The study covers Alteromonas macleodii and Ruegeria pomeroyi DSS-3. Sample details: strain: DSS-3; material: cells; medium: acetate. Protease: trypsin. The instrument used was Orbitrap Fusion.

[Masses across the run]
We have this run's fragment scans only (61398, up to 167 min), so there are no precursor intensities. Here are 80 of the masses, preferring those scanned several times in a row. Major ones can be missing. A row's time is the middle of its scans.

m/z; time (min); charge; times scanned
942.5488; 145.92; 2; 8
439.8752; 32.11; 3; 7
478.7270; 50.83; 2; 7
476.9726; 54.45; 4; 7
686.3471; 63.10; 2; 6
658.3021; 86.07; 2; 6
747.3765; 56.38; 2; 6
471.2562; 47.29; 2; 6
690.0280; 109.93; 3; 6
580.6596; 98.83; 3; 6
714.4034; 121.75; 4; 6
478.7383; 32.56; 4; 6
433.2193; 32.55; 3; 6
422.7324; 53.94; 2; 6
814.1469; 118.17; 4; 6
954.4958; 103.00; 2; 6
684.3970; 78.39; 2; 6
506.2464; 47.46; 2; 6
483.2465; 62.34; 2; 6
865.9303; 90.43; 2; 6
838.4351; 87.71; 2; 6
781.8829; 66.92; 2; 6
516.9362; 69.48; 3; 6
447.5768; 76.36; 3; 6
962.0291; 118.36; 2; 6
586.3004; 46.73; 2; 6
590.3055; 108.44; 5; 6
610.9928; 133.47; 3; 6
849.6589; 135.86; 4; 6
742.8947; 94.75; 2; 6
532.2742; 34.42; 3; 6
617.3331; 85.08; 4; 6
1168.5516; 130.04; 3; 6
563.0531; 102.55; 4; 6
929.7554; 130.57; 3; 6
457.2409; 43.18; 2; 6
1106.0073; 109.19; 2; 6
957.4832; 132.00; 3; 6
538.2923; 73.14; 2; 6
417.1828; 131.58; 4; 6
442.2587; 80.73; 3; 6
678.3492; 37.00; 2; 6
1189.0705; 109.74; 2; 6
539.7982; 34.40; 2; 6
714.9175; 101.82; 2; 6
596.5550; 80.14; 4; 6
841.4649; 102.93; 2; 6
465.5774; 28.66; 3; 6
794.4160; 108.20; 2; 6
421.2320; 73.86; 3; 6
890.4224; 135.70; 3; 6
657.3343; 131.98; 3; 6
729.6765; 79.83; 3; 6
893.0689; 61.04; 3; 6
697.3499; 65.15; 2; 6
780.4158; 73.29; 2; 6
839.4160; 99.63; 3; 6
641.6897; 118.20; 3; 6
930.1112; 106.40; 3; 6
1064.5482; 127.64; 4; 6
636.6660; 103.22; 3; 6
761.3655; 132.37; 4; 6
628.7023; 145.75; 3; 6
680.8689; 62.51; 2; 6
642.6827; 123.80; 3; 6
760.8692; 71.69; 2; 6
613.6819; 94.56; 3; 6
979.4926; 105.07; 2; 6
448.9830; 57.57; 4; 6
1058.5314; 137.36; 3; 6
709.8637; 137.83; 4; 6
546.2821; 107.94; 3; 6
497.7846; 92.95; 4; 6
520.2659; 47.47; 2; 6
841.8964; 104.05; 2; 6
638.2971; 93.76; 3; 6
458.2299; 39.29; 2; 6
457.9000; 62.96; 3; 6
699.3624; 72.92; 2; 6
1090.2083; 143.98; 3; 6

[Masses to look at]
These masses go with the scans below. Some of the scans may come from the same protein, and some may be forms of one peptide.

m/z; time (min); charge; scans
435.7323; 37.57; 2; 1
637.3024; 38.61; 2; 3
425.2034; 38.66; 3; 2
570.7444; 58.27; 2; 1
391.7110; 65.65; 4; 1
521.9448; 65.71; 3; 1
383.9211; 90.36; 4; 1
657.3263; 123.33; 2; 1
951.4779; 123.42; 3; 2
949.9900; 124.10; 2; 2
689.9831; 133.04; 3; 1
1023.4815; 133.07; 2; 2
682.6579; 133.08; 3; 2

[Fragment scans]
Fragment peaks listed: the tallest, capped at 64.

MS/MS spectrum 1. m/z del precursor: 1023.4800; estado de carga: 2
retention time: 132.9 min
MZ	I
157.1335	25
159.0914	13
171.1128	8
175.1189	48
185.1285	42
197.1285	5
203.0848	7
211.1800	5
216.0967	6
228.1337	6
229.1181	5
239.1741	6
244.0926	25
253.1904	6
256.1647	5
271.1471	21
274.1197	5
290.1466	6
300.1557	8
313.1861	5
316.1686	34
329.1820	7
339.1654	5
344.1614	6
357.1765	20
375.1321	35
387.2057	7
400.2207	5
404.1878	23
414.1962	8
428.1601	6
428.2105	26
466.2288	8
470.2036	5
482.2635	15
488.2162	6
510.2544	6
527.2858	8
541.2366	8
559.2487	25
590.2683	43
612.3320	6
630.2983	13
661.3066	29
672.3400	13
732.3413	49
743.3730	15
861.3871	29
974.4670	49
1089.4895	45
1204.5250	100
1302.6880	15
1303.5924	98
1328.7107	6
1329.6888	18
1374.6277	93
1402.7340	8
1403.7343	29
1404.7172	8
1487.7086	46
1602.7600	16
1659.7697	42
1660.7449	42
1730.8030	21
Assignment: ALMAGDLAVDDLEAAWNDR (near certain, 99%)
Source protein: Metal-dependent carboxypeptidase (SPO2053, Q5LRS2)
Labelled peaks: 157.13 a2+, 159.09 imm W, 171.11 internal AV, 175.12 y1+, 185.13 b2+, 203.08 internal MA, 229.12 internal DL, 244.09 internal AGD, 290.15 y2+, 300.16 internal DLA, 316.17 b3+, 357.18 internal AGDL, 375.13 internal MAGD, 387.21 b4+, 404.19 y3+, 541.24 b6-H2O+, 559.25 b6+, 590.27 y4+, 661.31 y5+, 672.34 b7+, 732.34 y6+, 743.37 b8+, 861.39 y7+, 974.47 y8+, 1089.49 y9+, 1204.53 y10+, 1303.59 y11+, 1374.63 y12+, 1487.71 y13+, 1602.76 y14+, 1659.77 y15+, 1730.80 y16+

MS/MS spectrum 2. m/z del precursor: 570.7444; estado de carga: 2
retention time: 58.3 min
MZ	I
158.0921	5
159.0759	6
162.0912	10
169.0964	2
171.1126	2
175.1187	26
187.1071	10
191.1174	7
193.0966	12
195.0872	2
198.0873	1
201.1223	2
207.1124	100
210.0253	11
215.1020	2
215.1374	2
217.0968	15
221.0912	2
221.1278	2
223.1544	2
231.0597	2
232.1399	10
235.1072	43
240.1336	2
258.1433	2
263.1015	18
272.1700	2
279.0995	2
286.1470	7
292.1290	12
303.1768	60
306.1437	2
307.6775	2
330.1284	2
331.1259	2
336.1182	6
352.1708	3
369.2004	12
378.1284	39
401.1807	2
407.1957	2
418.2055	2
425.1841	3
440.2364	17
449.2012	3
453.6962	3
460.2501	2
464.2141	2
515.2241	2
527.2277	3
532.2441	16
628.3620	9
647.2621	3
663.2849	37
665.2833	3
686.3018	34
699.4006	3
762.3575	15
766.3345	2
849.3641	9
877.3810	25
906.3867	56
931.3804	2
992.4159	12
Assignment: SFGYDMAHGR (very likely, 90%)
Source protein: Metal-dependent carboxypeptidase (SPO2053, Q5LRS2)
Labelled peaks: 158.09 y1-NH3+, 175.12 y1+, 193.10 internal GY-CO, 195.09 internal HG, 207.11 a2+, 217.10 b2-H2O+, 221.09 internal GY, 232.14 y2+, 235.11 b2+, 279.10 internal YD, 292.13 b3+, 336.12 internal GYD, 352.17 y3-NH3+, 369.20 y3+, 425.18 y7++, 440.24 y4+, 453.70 y8++, 527.23 y9++, 686.30 y6+, 849.36 y7+, 906.39 y8+
Probable second peptide in the scan: FDDVMNDQR, charge 2, m/z 570.24; its peaks: 263.10 b2+, 303.18 y2+, 378.13 b3+, 418.21 y3+, 532.24 y4+, 663.28 y5+, 762.36 y6+, 877.38 y7+

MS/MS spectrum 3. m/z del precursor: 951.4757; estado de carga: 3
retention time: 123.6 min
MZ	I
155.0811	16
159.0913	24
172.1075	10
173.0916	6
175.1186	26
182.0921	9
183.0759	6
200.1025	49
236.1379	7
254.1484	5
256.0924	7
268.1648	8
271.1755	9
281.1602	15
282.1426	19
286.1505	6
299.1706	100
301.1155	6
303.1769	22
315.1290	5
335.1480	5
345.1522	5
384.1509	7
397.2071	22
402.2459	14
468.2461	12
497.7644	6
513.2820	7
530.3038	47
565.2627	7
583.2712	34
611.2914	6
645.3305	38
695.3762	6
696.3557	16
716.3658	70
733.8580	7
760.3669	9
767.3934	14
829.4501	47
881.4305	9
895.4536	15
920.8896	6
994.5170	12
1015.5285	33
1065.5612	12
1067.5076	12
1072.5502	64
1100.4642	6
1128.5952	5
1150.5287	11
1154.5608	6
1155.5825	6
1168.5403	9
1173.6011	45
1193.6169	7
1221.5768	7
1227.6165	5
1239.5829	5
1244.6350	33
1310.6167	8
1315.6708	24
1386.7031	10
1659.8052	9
Assignment: QAVPGLEADLAQGDTAAATGWLADQVQR (near certain, 99%)
Source protein: Metal-dependent carboxypeptidase (SPO2053, Q5LRS2)
Labelled peaks: 155.08 internal PG, 159.09 imm W, 172.11 a2+, 173.09 internal TA, 175.12 y1+, 182.09 b2-H2O+, 183.08 b2-NH3+, 200.10 b2+, 254.15 internal VPG, 268.16 internal AVP, 271.18 a3+, 281.16 b3-H2O+, 282.14 b3-NH3+, 286.15 y2-NH3+, 299.17 b3+, 301.12 internal QGD, 303.18 y2+, 315.13 internal ADQ, 345.15 internal TGW, 397.21 internal PGLE, 402.25 y3+, 468.25 internal PGLEA, 513.28 y4-NH3+, 530.30 y4+, 583.27 internal PGLEAD, 645.33 y5+, 695.38 b7+, 716.37 y6+, 829.45 y7+, 881.43 b9+, 994.52 b10+, 1015.53 y8+, 1065.56 b11+, 1072.55 y9+, 1155.58 y10-H2O+, 1173.60 y10+, 1193.62 b12+, 1227.62 y11-NH3+, 1244.64 y11+, 1315.67 y12+, 1386.70 y13+, 1659.81 y16+

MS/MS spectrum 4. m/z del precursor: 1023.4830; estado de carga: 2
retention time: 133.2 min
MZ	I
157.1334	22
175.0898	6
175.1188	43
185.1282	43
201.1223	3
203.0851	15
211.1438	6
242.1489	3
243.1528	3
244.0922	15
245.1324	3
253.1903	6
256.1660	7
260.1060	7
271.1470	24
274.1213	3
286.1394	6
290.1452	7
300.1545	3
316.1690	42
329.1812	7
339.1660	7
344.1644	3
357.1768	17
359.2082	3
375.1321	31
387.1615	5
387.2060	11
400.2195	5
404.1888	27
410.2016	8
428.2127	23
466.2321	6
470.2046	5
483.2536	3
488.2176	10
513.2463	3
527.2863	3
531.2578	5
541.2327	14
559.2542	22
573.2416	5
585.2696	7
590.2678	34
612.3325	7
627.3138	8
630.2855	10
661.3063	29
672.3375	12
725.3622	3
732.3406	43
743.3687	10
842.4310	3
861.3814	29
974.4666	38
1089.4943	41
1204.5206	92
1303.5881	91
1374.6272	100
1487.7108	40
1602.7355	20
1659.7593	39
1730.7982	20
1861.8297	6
The same precursor as scan 1 and at about the same time. Shared peaks include scan 1's y9+, y10+, y11+, y12+, y13+, y14+, y15+ and y16+.
Assignment: ALMAGDLAVDDLEAAWNDR (near certain, 99%)
Source protein: Metal-dependent carboxypeptidase (SPO2053, Q5LRS2)
Labelled peaks: 157.13 a2+, 175.09 internal MA-CO, 175.12 y1+, 185.13 b2+, 203.09 internal MA, 244.09 internal AGD, 245.13 internal LM, 260.11 internal MAG, 286.14 internal GDL, 290.15 y2+, 300.15 internal DLA, 316.17 b3+, 357.18 internal AGDL, 359.21 a4+, 375.13 internal MAGD, 387.16 y3-NH3+, 387.21 b4+, 404.19 y3+, 531.26 a6+, 559.25 b6+, 573.24 y4-NH3+, 590.27 y4+, 661.31 y5+, 672.34 b7+, 725.36 b8-H2O+, 732.34 y6+, 743.37 b8+, 861.38 y7+, 974.47 y8+, 1089.49 y9+, 1204.52 y10+, 1303.59 y11+, 1374.63 y12+, 1487.71 y13+, 1602.74 y14+, 1659.76 y15+, 1730.80 y16+, 1861.83 y17+

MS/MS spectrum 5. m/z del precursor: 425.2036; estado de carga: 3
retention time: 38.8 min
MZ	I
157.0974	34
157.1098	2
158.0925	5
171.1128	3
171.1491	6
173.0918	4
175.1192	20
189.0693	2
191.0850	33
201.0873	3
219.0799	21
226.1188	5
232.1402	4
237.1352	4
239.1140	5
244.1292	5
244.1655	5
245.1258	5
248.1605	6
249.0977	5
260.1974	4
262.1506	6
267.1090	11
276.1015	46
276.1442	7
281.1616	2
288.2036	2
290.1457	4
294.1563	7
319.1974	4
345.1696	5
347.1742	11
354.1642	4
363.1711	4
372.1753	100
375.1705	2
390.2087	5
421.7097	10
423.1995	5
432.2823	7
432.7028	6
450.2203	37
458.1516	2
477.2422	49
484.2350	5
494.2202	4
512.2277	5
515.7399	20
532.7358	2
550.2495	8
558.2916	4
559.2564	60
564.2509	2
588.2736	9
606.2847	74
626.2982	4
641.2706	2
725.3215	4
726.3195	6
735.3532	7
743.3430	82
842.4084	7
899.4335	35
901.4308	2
Assignment: GVSMGVHESQSR (near certain, 99%)
Source protein: Metal-dependent carboxypeptidase (SPO2053, Q5LRS2)
Labelled peaks: 157.10 b2+, 157.11 y1-H2O+, 158.09 y1-NH3+, 175.12 y1+, 189.07 internal MG, 191.09 internal SM-CO, 219.08 internal SM, 226.12 b3-H2O+, 237.14 internal VH, 239.11 internal HE-CO, 244.13 b3+, 245.13 y2-NH3+, 249.10 internal HE-H2O, 262.15 y2+, 267.11 internal HE, 276.10 internal SMG, 294.16 internal GVH, 347.17 a4+, 363.17 y6-H2O++, 372.18 y6++, 375.17 b4+, 390.21 y3+, 421.71 y7++, 423.20 internal GVHE, 450.22 y8++, 477.24 y4+, 515.74 y9++, 550.25 b11++, 559.26 y10++, 588.27 y5-H2O+, 606.28 y5+, 726.32 y6-NH3+, 743.34 y6+, 842.41 y7+, 899.43 y8+

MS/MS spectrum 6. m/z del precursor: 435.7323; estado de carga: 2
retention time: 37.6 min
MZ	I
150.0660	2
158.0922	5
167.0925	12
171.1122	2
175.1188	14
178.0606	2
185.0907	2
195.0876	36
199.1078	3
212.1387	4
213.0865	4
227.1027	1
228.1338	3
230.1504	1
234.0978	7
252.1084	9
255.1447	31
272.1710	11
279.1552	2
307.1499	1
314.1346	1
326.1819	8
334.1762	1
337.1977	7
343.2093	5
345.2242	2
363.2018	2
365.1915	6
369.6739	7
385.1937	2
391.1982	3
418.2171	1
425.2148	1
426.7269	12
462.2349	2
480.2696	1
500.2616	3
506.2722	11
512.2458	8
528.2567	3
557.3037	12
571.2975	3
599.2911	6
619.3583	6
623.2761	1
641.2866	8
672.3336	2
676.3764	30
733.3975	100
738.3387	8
Assignment: HGGLYAPR (near certain, 99%)
Source protein: Metal-dependent carboxypeptidase (SPO2053, Q5LRS2)
Labelled peaks: 158.09 y1-NH3+, 167.09 a2+, 171.11 internal GL, 175.12 y1+, 195.09 b2+, 228.13 internal GGL, 234.10 b3-H2O+, 252.11 b3+, 255.14 y2-NH3+, 272.17 y2+, 326.18 y3-NH3+, 334.18 internal GLY, 337.20 a4+, 343.21 y3+, 365.19 b4+, 391.20 internal GGLY, 426.73 precursor-H2O++, 500.26 a5+, 506.27 y4+, 528.26 b5+, 571.30 a6+, 599.29 b6+, 619.36 y5+, 676.38 y6+, 733.40 y7+
Probable second peptide in the scan: MPESYSR, charge 2, m/z 435.19; its peaks: 425.21 y3+, 512.25 y4+, 641.29 y5+, 738.34 y6+

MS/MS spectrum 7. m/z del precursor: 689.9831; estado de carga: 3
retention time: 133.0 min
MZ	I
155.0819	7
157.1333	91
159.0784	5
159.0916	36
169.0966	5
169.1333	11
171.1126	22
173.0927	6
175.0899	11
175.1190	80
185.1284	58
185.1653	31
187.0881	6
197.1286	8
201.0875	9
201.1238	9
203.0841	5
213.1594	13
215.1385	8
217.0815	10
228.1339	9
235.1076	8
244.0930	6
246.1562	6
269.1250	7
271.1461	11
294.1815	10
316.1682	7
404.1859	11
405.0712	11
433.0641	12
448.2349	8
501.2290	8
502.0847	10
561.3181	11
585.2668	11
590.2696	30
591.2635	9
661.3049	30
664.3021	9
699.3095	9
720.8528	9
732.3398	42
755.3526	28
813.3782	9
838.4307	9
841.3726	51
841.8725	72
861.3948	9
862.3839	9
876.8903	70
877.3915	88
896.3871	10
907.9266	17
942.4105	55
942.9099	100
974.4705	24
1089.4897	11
Compared with scan 4, the neutral mass is about 21.98 Da heavier. Recurring here: that scan's y1+, y3+, y4+, y5+, y6+, y7+, y8+ and y9+.
Assignment: ALMAGDLAVDDLEAAWNDR with a sodium ion in place of a proton (+21.982 Da); the site is not settled (very likely, 90%)
Source protein: Metal-dependent carboxypeptidase (SPO2053, Q5LRS2)
Labelled peaks: 157.13 a2+, 159.09 imm W, 171.11 internal AV, 173.09 internal EA-CO, 175.09 internal MA-CO, 175.12 y1+, 185.13 b2+, 201.09 internal EA, 203.08 internal MA, 244.09 internal AGD, 316.17 b3+, 404.19 y3+, 590.27 y4+, 661.30 y5+, 732.34 y6+, 755.35 y13++, 841.37 y15++, 841.87 y15++ isotope, 861.39 y7+, 876.89 y16++, 877.39 y16++ isotope, 942.41 y17++, 942.91 y17++ isotope, 974.47 y8+, 1089.49 y9+

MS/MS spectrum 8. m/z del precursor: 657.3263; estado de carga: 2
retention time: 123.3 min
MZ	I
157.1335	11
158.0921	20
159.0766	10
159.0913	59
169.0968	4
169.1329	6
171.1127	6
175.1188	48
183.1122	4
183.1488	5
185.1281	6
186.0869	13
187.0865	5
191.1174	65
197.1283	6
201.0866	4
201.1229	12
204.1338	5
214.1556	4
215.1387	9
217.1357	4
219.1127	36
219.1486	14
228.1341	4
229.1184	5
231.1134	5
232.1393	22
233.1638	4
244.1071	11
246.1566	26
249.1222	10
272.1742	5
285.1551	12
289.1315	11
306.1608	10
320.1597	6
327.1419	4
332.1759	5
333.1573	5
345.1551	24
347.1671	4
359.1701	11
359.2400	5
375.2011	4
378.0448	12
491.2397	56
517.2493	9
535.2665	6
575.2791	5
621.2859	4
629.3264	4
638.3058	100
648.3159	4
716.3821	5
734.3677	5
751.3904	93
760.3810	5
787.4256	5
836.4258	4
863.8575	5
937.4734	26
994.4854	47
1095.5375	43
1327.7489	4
Assignment: AFTGWLFGQMR (near certain, 99%)
Source protein: Metal-dependent carboxypeptidase (SPO2053, Q5LRS2)
Labelled peaks: 158.09 y1-NH3+, 159.08 internal TG, 159.09 imm W, 175.12 y1+, 186.09 internal GQ, 191.12 a2+, 219.11 b2+, 231.11 internal FT-H2O, 244.11 internal GW, 249.12 internal FT, 289.13 y2-NH3+, 306.16 y2+, 320.16 b3+, 327.14 internal TGW-H2O, 333.16 internal FGQ, 345.16 internal TGW, 359.17 b4-H2O+, 491.24 y4+, 621.29 y5-NH3+, 638.31 y5+, 648.32 precursor-H2O++, 734.37 y6-NH3+, 751.39 y6+, 937.47 y7+, 994.49 y8+, 1095.54 y9+

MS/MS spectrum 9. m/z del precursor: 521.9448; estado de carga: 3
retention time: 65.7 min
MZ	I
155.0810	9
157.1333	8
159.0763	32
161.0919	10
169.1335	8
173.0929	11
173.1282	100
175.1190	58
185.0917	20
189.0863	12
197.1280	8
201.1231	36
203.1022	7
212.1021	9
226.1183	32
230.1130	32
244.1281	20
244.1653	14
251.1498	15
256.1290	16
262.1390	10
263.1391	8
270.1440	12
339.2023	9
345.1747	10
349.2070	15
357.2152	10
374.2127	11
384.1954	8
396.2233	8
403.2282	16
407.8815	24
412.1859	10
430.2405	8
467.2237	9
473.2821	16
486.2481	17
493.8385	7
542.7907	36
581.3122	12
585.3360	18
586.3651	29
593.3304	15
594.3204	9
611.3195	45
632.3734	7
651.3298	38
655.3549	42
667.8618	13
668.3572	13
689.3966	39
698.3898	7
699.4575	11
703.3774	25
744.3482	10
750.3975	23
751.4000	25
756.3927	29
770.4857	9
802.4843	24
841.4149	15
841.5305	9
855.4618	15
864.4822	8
Assignment: SAALHLARPEDLDR (near certain, 99%)
Source protein: Acetyltransferase, GNAT family (SPO2471, Q5LQL7)
Labelled peaks: 159.08 b2+, 175.12 y1+, 212.10 b3-H2O+, 230.11 b3+, 403.23 y3+, 486.25 y8++, 542.79 y9++, 611.32 y10++, 667.86 y11++, 668.36 y11++ isotope, 703.38 y12++, 744.35 y6+
Probable second peptide in the scan: STVYMITTK, charge 2, m/z 522.28; its peaks: 189.09 b2+, 349.21 y3+, 593.33 y5+, 756.39 y6+, 855.46 y7+

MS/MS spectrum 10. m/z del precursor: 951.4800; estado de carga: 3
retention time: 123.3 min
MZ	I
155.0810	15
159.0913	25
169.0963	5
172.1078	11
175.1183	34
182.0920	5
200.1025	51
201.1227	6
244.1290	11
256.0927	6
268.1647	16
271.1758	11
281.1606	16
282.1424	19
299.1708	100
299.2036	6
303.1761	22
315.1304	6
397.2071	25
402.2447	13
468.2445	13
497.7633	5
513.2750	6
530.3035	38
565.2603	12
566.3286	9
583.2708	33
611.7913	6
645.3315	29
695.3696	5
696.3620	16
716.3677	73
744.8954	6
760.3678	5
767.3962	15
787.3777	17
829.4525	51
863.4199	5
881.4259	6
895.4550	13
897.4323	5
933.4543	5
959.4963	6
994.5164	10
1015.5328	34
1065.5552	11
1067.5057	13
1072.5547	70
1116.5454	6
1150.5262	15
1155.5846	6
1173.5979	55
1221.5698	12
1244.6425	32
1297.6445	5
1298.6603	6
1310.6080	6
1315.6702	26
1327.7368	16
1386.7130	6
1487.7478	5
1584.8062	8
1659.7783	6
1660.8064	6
The same precursor as scan 3 and at about the same time. Recurring here: scan 3's y6+, y7+, y8+, y9+, y10+, y11+, y12+ and y13+.
Assignment: QAVPGLEADLAQGDTAAATGWLADQVQR (near certain, 99%)
Source protein: Metal-dependent carboxypeptidase (SPO2053, Q5LRS2)
Labelled peaks: 155.08 internal PG, 159.09 imm W, 172.11 a2+, 175.12 y1+, 182.09 b2-H2O+, 200.10 b2+, 244.13 internal TAA, 268.16 internal AVP, 271.18 a3+, 281.16 b3-H2O+, 282.14 b3-NH3+, 299.17 b3+, 303.18 y2+, 315.13 internal ADQ, 397.21 internal PGLE, 402.24 y3+, 468.24 internal PGLEA, 513.28 y4-NH3+, 530.30 y4+, 566.33 b6+, 583.27 internal PGLEAD, 645.33 y5+, 695.37 b7+, 716.37 y6+, 829.45 y7+, 863.42 b9-H2O+, 881.43 b9+, 994.52 b10+, 1015.53 y8+, 1065.56 b11+, 1072.55 y9+, 1155.58 y10-H2O+, 1173.60 y10+, 1244.64 y11+, 1315.67 y12+, 1386.71 y13+, 1487.75 y14+

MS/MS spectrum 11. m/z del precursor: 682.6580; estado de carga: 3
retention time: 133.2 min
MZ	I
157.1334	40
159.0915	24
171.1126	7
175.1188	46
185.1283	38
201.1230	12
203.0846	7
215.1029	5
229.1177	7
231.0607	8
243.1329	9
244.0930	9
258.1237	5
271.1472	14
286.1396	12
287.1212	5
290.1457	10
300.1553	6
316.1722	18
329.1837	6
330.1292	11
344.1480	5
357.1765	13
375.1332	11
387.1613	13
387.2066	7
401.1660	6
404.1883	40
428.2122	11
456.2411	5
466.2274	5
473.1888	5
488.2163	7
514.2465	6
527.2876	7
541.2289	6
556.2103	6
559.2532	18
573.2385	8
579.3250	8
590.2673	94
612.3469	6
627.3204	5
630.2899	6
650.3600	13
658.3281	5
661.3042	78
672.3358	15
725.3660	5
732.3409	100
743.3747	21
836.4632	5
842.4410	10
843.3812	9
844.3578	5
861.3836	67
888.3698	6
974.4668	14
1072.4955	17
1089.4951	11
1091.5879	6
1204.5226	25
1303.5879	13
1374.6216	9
The same neutral mass as scan 4, in a different charge state and at about the same time. Shared peaks include scan 4's y5+, y6+, y7+, y8+, y9+, y10+, y11+ and y12+.
Assignment: ALMAGDLAVDDLEAAWNDR (near certain, 99%)
Source protein: Metal-dependent carboxypeptidase (SPO2053, Q5LRS2)
Labelled peaks: 157.13 a2+, 159.09 imm W, 171.11 internal AV, 175.12 y1+, 185.13 b2+, 201.12 internal DL-CO, 203.08 internal MA, 215.10 internal VD, 229.12 internal DL, 231.06 internal DD, 243.13 internal LE, 244.09 internal AGD, 258.12 internal AW, 286.14 internal GDL, 287.12 y4-NH3++, 290.15 y2+, 300.16 internal DLA, 316.17 b3+, 330.13 internal VDD, 357.18 internal AGDL, 375.13 internal MAGD, 387.16 y3-NH3+, 387.21 b4+, 401.17 internal AVDD, 404.19 y3+, 473.19 internal DDLE, 559.25 b6+, 573.24 y4-NH3+, 590.27 y4+, 661.30 y5+, 672.34 b7+, 725.37 b8-H2O+, 732.34 y6+, 743.37 b8+, 842.44 b9+, 843.38 y7-H2O+, 844.36 y7-NH3+, 861.38 y7+, 974.47 y8+, 1072.50 b11+, 1089.50 y9+, 1204.52 y10+, 1303.59 y11+, 1374.62 y12+

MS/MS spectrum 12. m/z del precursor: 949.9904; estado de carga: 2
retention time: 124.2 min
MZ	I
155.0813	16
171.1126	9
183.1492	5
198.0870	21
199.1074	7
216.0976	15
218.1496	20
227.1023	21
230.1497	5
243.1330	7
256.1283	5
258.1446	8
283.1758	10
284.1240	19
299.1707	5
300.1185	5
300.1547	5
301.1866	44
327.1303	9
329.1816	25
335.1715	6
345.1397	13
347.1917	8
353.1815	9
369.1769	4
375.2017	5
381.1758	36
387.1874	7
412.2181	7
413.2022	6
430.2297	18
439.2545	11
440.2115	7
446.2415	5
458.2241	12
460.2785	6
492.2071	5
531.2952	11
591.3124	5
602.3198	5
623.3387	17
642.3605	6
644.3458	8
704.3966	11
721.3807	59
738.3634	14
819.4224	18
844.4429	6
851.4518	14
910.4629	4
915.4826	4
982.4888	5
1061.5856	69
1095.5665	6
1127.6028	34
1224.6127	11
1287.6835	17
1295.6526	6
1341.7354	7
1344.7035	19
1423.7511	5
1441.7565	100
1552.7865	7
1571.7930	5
Assignment: ASGIEPGPEPLLDYLEAK (near certain, 99%)
Source protein: Metal-dependent carboxypeptidase (SPO2053, Q5LRS2)
Labelled peaks: 155.08 internal PG, 171.11 internal GI, 198.09 b3-H2O+, 199.11 internal EP-CO, 216.10 b3+, 218.15 y2+, 227.10 internal EP, 243.13 internal IE, 258.14 internal SGI, 284.12 internal EPG, 300.15 internal GIE, 301.19 a4+, 329.18 b4+, 347.19 y3+, 381.18 internal EPGP, 387.19 internal SGIE, 430.23 a5+, 439.25 internal PLLD, 440.21 b5-H2O+, 458.22 b5+, 460.28 y4+, 531.30 y9++, 591.31 internal PGPEPL, 602.32 internal PLLDY, 623.34 y5+, 644.35 y11++, 721.38 y13++, 738.36 y6+, 851.45 y7+, 1061.59 y9+, 1287.68 y11+, 1344.70 y12+, 1423.75 y13-H2O+, 1441.76 y13+, 1552.79 b15+
Probable second peptide in the scan: FLNALTIPVISNNLGDAK, charge 2, m/z 950.53; its peaks: 375.20 b3+, 446.24 b4+, 1127.60 y11+, 1341.74 y13+

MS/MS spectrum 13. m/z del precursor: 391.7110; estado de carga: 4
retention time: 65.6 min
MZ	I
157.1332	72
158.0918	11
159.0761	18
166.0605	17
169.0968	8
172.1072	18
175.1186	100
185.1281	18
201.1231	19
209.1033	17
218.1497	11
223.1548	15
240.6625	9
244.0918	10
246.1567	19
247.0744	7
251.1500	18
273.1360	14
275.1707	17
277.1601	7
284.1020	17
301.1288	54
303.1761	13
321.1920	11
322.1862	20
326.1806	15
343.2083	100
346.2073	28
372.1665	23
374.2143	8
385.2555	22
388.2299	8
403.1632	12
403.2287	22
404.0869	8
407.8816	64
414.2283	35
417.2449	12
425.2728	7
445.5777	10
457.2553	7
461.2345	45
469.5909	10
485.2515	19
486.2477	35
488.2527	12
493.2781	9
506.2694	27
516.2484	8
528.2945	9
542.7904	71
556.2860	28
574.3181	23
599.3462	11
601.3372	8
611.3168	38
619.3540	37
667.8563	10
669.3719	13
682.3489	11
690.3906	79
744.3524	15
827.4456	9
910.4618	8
The same neutral mass as scan 9, at another charge and at about the same time. Recurring here: that scan's b2+, y1+, y3+, y6+, y8++, y9++, y10++ and y11++.
Assignment: SAALHLARPEDLDR (near certain, 99%)
Source protein: Acetyltransferase, GNAT family (SPO2471, Q5LQL7)
Labelled peaks: 158.09 y1-NH3+, 159.08 b2+, 175.12 y1+, 322.19 internal ALH, 403.23 y3+, 407.88 y10+++, 445.58 y11+++, 486.25 y8++, 542.79 y9++, 611.32 y10++, 667.86 y11++, 744.35 y6+
Probable second peptide in the scan: ALYHALYPAR, charge 3, m/z 392.22; its peaks: 185.13 b2+, 246.16 y2+, 343.21 y3+, 485.25 b4+, 506.27 y4+, 556.29 b5+, 619.35 y5+, 669.37 b6+, 690.39 y6+, 827.45 y7+

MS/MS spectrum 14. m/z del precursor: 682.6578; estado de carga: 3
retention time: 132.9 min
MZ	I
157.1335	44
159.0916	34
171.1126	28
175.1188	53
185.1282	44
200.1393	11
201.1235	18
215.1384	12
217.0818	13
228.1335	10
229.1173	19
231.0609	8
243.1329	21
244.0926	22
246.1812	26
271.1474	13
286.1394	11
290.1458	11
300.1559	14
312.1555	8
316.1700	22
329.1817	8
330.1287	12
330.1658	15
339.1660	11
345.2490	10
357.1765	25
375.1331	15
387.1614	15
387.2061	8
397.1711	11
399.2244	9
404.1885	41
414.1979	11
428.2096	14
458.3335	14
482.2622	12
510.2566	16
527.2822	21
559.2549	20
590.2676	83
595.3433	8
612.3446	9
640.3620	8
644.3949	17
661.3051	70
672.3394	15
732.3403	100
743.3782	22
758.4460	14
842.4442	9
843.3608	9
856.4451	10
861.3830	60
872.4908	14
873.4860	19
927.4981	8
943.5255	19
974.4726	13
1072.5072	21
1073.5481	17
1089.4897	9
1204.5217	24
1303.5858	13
The same neutral mass as scan 4, at another charge and at about the same time. Recurring here: that scan's y4+, y5+, y6+, y7+, y8+, y9+, y10+ and y11+.
Assignment: ALMAGDLAVDDLEAAWNDR (near certain, 99%)
Source protein: Metal-dependent carboxypeptidase (SPO2053, Q5LRS2)
Labelled peaks: 157.13 a2+, 159.09 imm W, 171.11 internal AV, 175.12 y1+, 185.13 b2+, 201.12 internal DL-CO, 215.14 internal LE-CO, 229.12 internal DL, 231.06 internal DD, 243.13 internal LE, 244.09 internal AGD, 286.14 internal GDL, 290.15 y2+, 300.16 internal DLA, 316.17 b3+, 330.13 internal VDD, 357.18 internal AGDL, 375.13 internal MAGD, 387.16 y3-NH3+, 387.21 b4+, 399.22 internal DLAV, 404.19 y3+, 559.25 b6+, 590.27 y4+, 661.31 y5+, 672.34 b7+, 732.34 y6+, 743.38 b8+, 842.44 b9+, 861.38 y7+, 974.47 y8+, 1072.51 b11+, 1089.49 y9+, 1204.52 y10+, 1303.59 y11+

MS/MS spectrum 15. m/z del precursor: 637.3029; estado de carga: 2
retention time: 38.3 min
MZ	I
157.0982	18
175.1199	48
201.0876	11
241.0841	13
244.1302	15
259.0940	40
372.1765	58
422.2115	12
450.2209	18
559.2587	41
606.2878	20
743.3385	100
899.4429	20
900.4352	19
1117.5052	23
Same neutral mass as scan 5, in a different charge state and at about the same time. Recurring here: scan 5's b3+, y1+, y5+, y6+, y6++, y8+, y8++ and y10++.
Assignment: GVSMGVHESQSR (near certain, 99%)
Source protein: Metal-dependent carboxypeptidase (SPO2053, Q5LRS2)
Labelled peaks: 157.10 b2+, 175.12 y1+, 244.13 b3+, 372.18 y6++, 450.22 y8++, 559.26 y10++, 606.29 y5+, 743.34 y6+, 899.44 y8+, 1117.51 y10+

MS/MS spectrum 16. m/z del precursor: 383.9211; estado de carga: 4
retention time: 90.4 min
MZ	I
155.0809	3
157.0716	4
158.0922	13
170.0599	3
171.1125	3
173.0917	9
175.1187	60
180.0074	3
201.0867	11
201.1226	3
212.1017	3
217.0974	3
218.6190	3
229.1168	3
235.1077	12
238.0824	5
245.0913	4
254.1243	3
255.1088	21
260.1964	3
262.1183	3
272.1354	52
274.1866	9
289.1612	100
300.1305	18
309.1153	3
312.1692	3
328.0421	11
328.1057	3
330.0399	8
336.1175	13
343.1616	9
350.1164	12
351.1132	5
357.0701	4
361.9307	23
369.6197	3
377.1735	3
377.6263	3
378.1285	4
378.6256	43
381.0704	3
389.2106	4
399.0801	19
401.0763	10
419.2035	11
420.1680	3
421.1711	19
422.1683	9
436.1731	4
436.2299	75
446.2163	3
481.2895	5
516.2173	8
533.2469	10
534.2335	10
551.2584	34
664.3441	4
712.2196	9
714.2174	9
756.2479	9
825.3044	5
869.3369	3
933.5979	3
Assignment: unknown

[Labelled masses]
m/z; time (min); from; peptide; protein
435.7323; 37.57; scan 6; HGGLYAPR; Metal-dependent carboxypeptidase (Q5LRS2)
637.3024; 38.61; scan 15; GVSMGVHESQSR; Metal-dependent carboxypeptidase (Q5LRS2)
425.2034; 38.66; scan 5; GVSMGVHESQSR; Metal-dependent carboxypeptidase (Q5LRS2)
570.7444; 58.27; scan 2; SFGYDMAHGR; Metal-dependent carboxypeptidase (Q5LRS2)
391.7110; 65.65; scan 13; SAALHLARPEDLDR; Acetyltransferase, GNAT family (Q5LQL7)
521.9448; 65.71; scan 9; SAALHLARPEDLDR; Acetyltransferase, GNAT family (Q5LQL7)
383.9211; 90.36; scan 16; unassigned; -
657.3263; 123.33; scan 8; AFTGWLFGQMR; Metal-dependent carboxypeptidase (Q5LRS2)
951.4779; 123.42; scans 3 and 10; QAVPGLEADLAQGDTAAATGWLADQVQR; Metal-dependent carboxypeptidase (Q5LRS2)
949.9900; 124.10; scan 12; ASGIEPGPEPLLDYLEAK; Metal-dependent carboxypeptidase (Q5LRS2)
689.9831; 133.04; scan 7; ALMAGDLAVDDLEAAWNDR with a sodium ion in place of a proton (+21.982 Da); the site is not settled; Metal-dependent carboxypeptidase (Q5LRS2)
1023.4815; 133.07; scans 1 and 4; ALMAGDLAVDDLEAAWNDR; Metal-dependent carboxypeptidase (Q5LRS2)
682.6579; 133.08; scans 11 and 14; ALMAGDLAVDDLEAAWNDR; Metal-dependent carboxypeptidase (Q5LRS2)

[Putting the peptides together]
- Scans 1, 2, 3, 4, 5, 6, 7, 8, 10, 11, 12, 14 and 15: 7 peptides of Metal-dependent carboxypeptidase (SPO2053, Q5LRS2). These scans cover residues 209-218, 277-288, 299-309, 357-375, 424-459 and 465-482 of its 489 residues.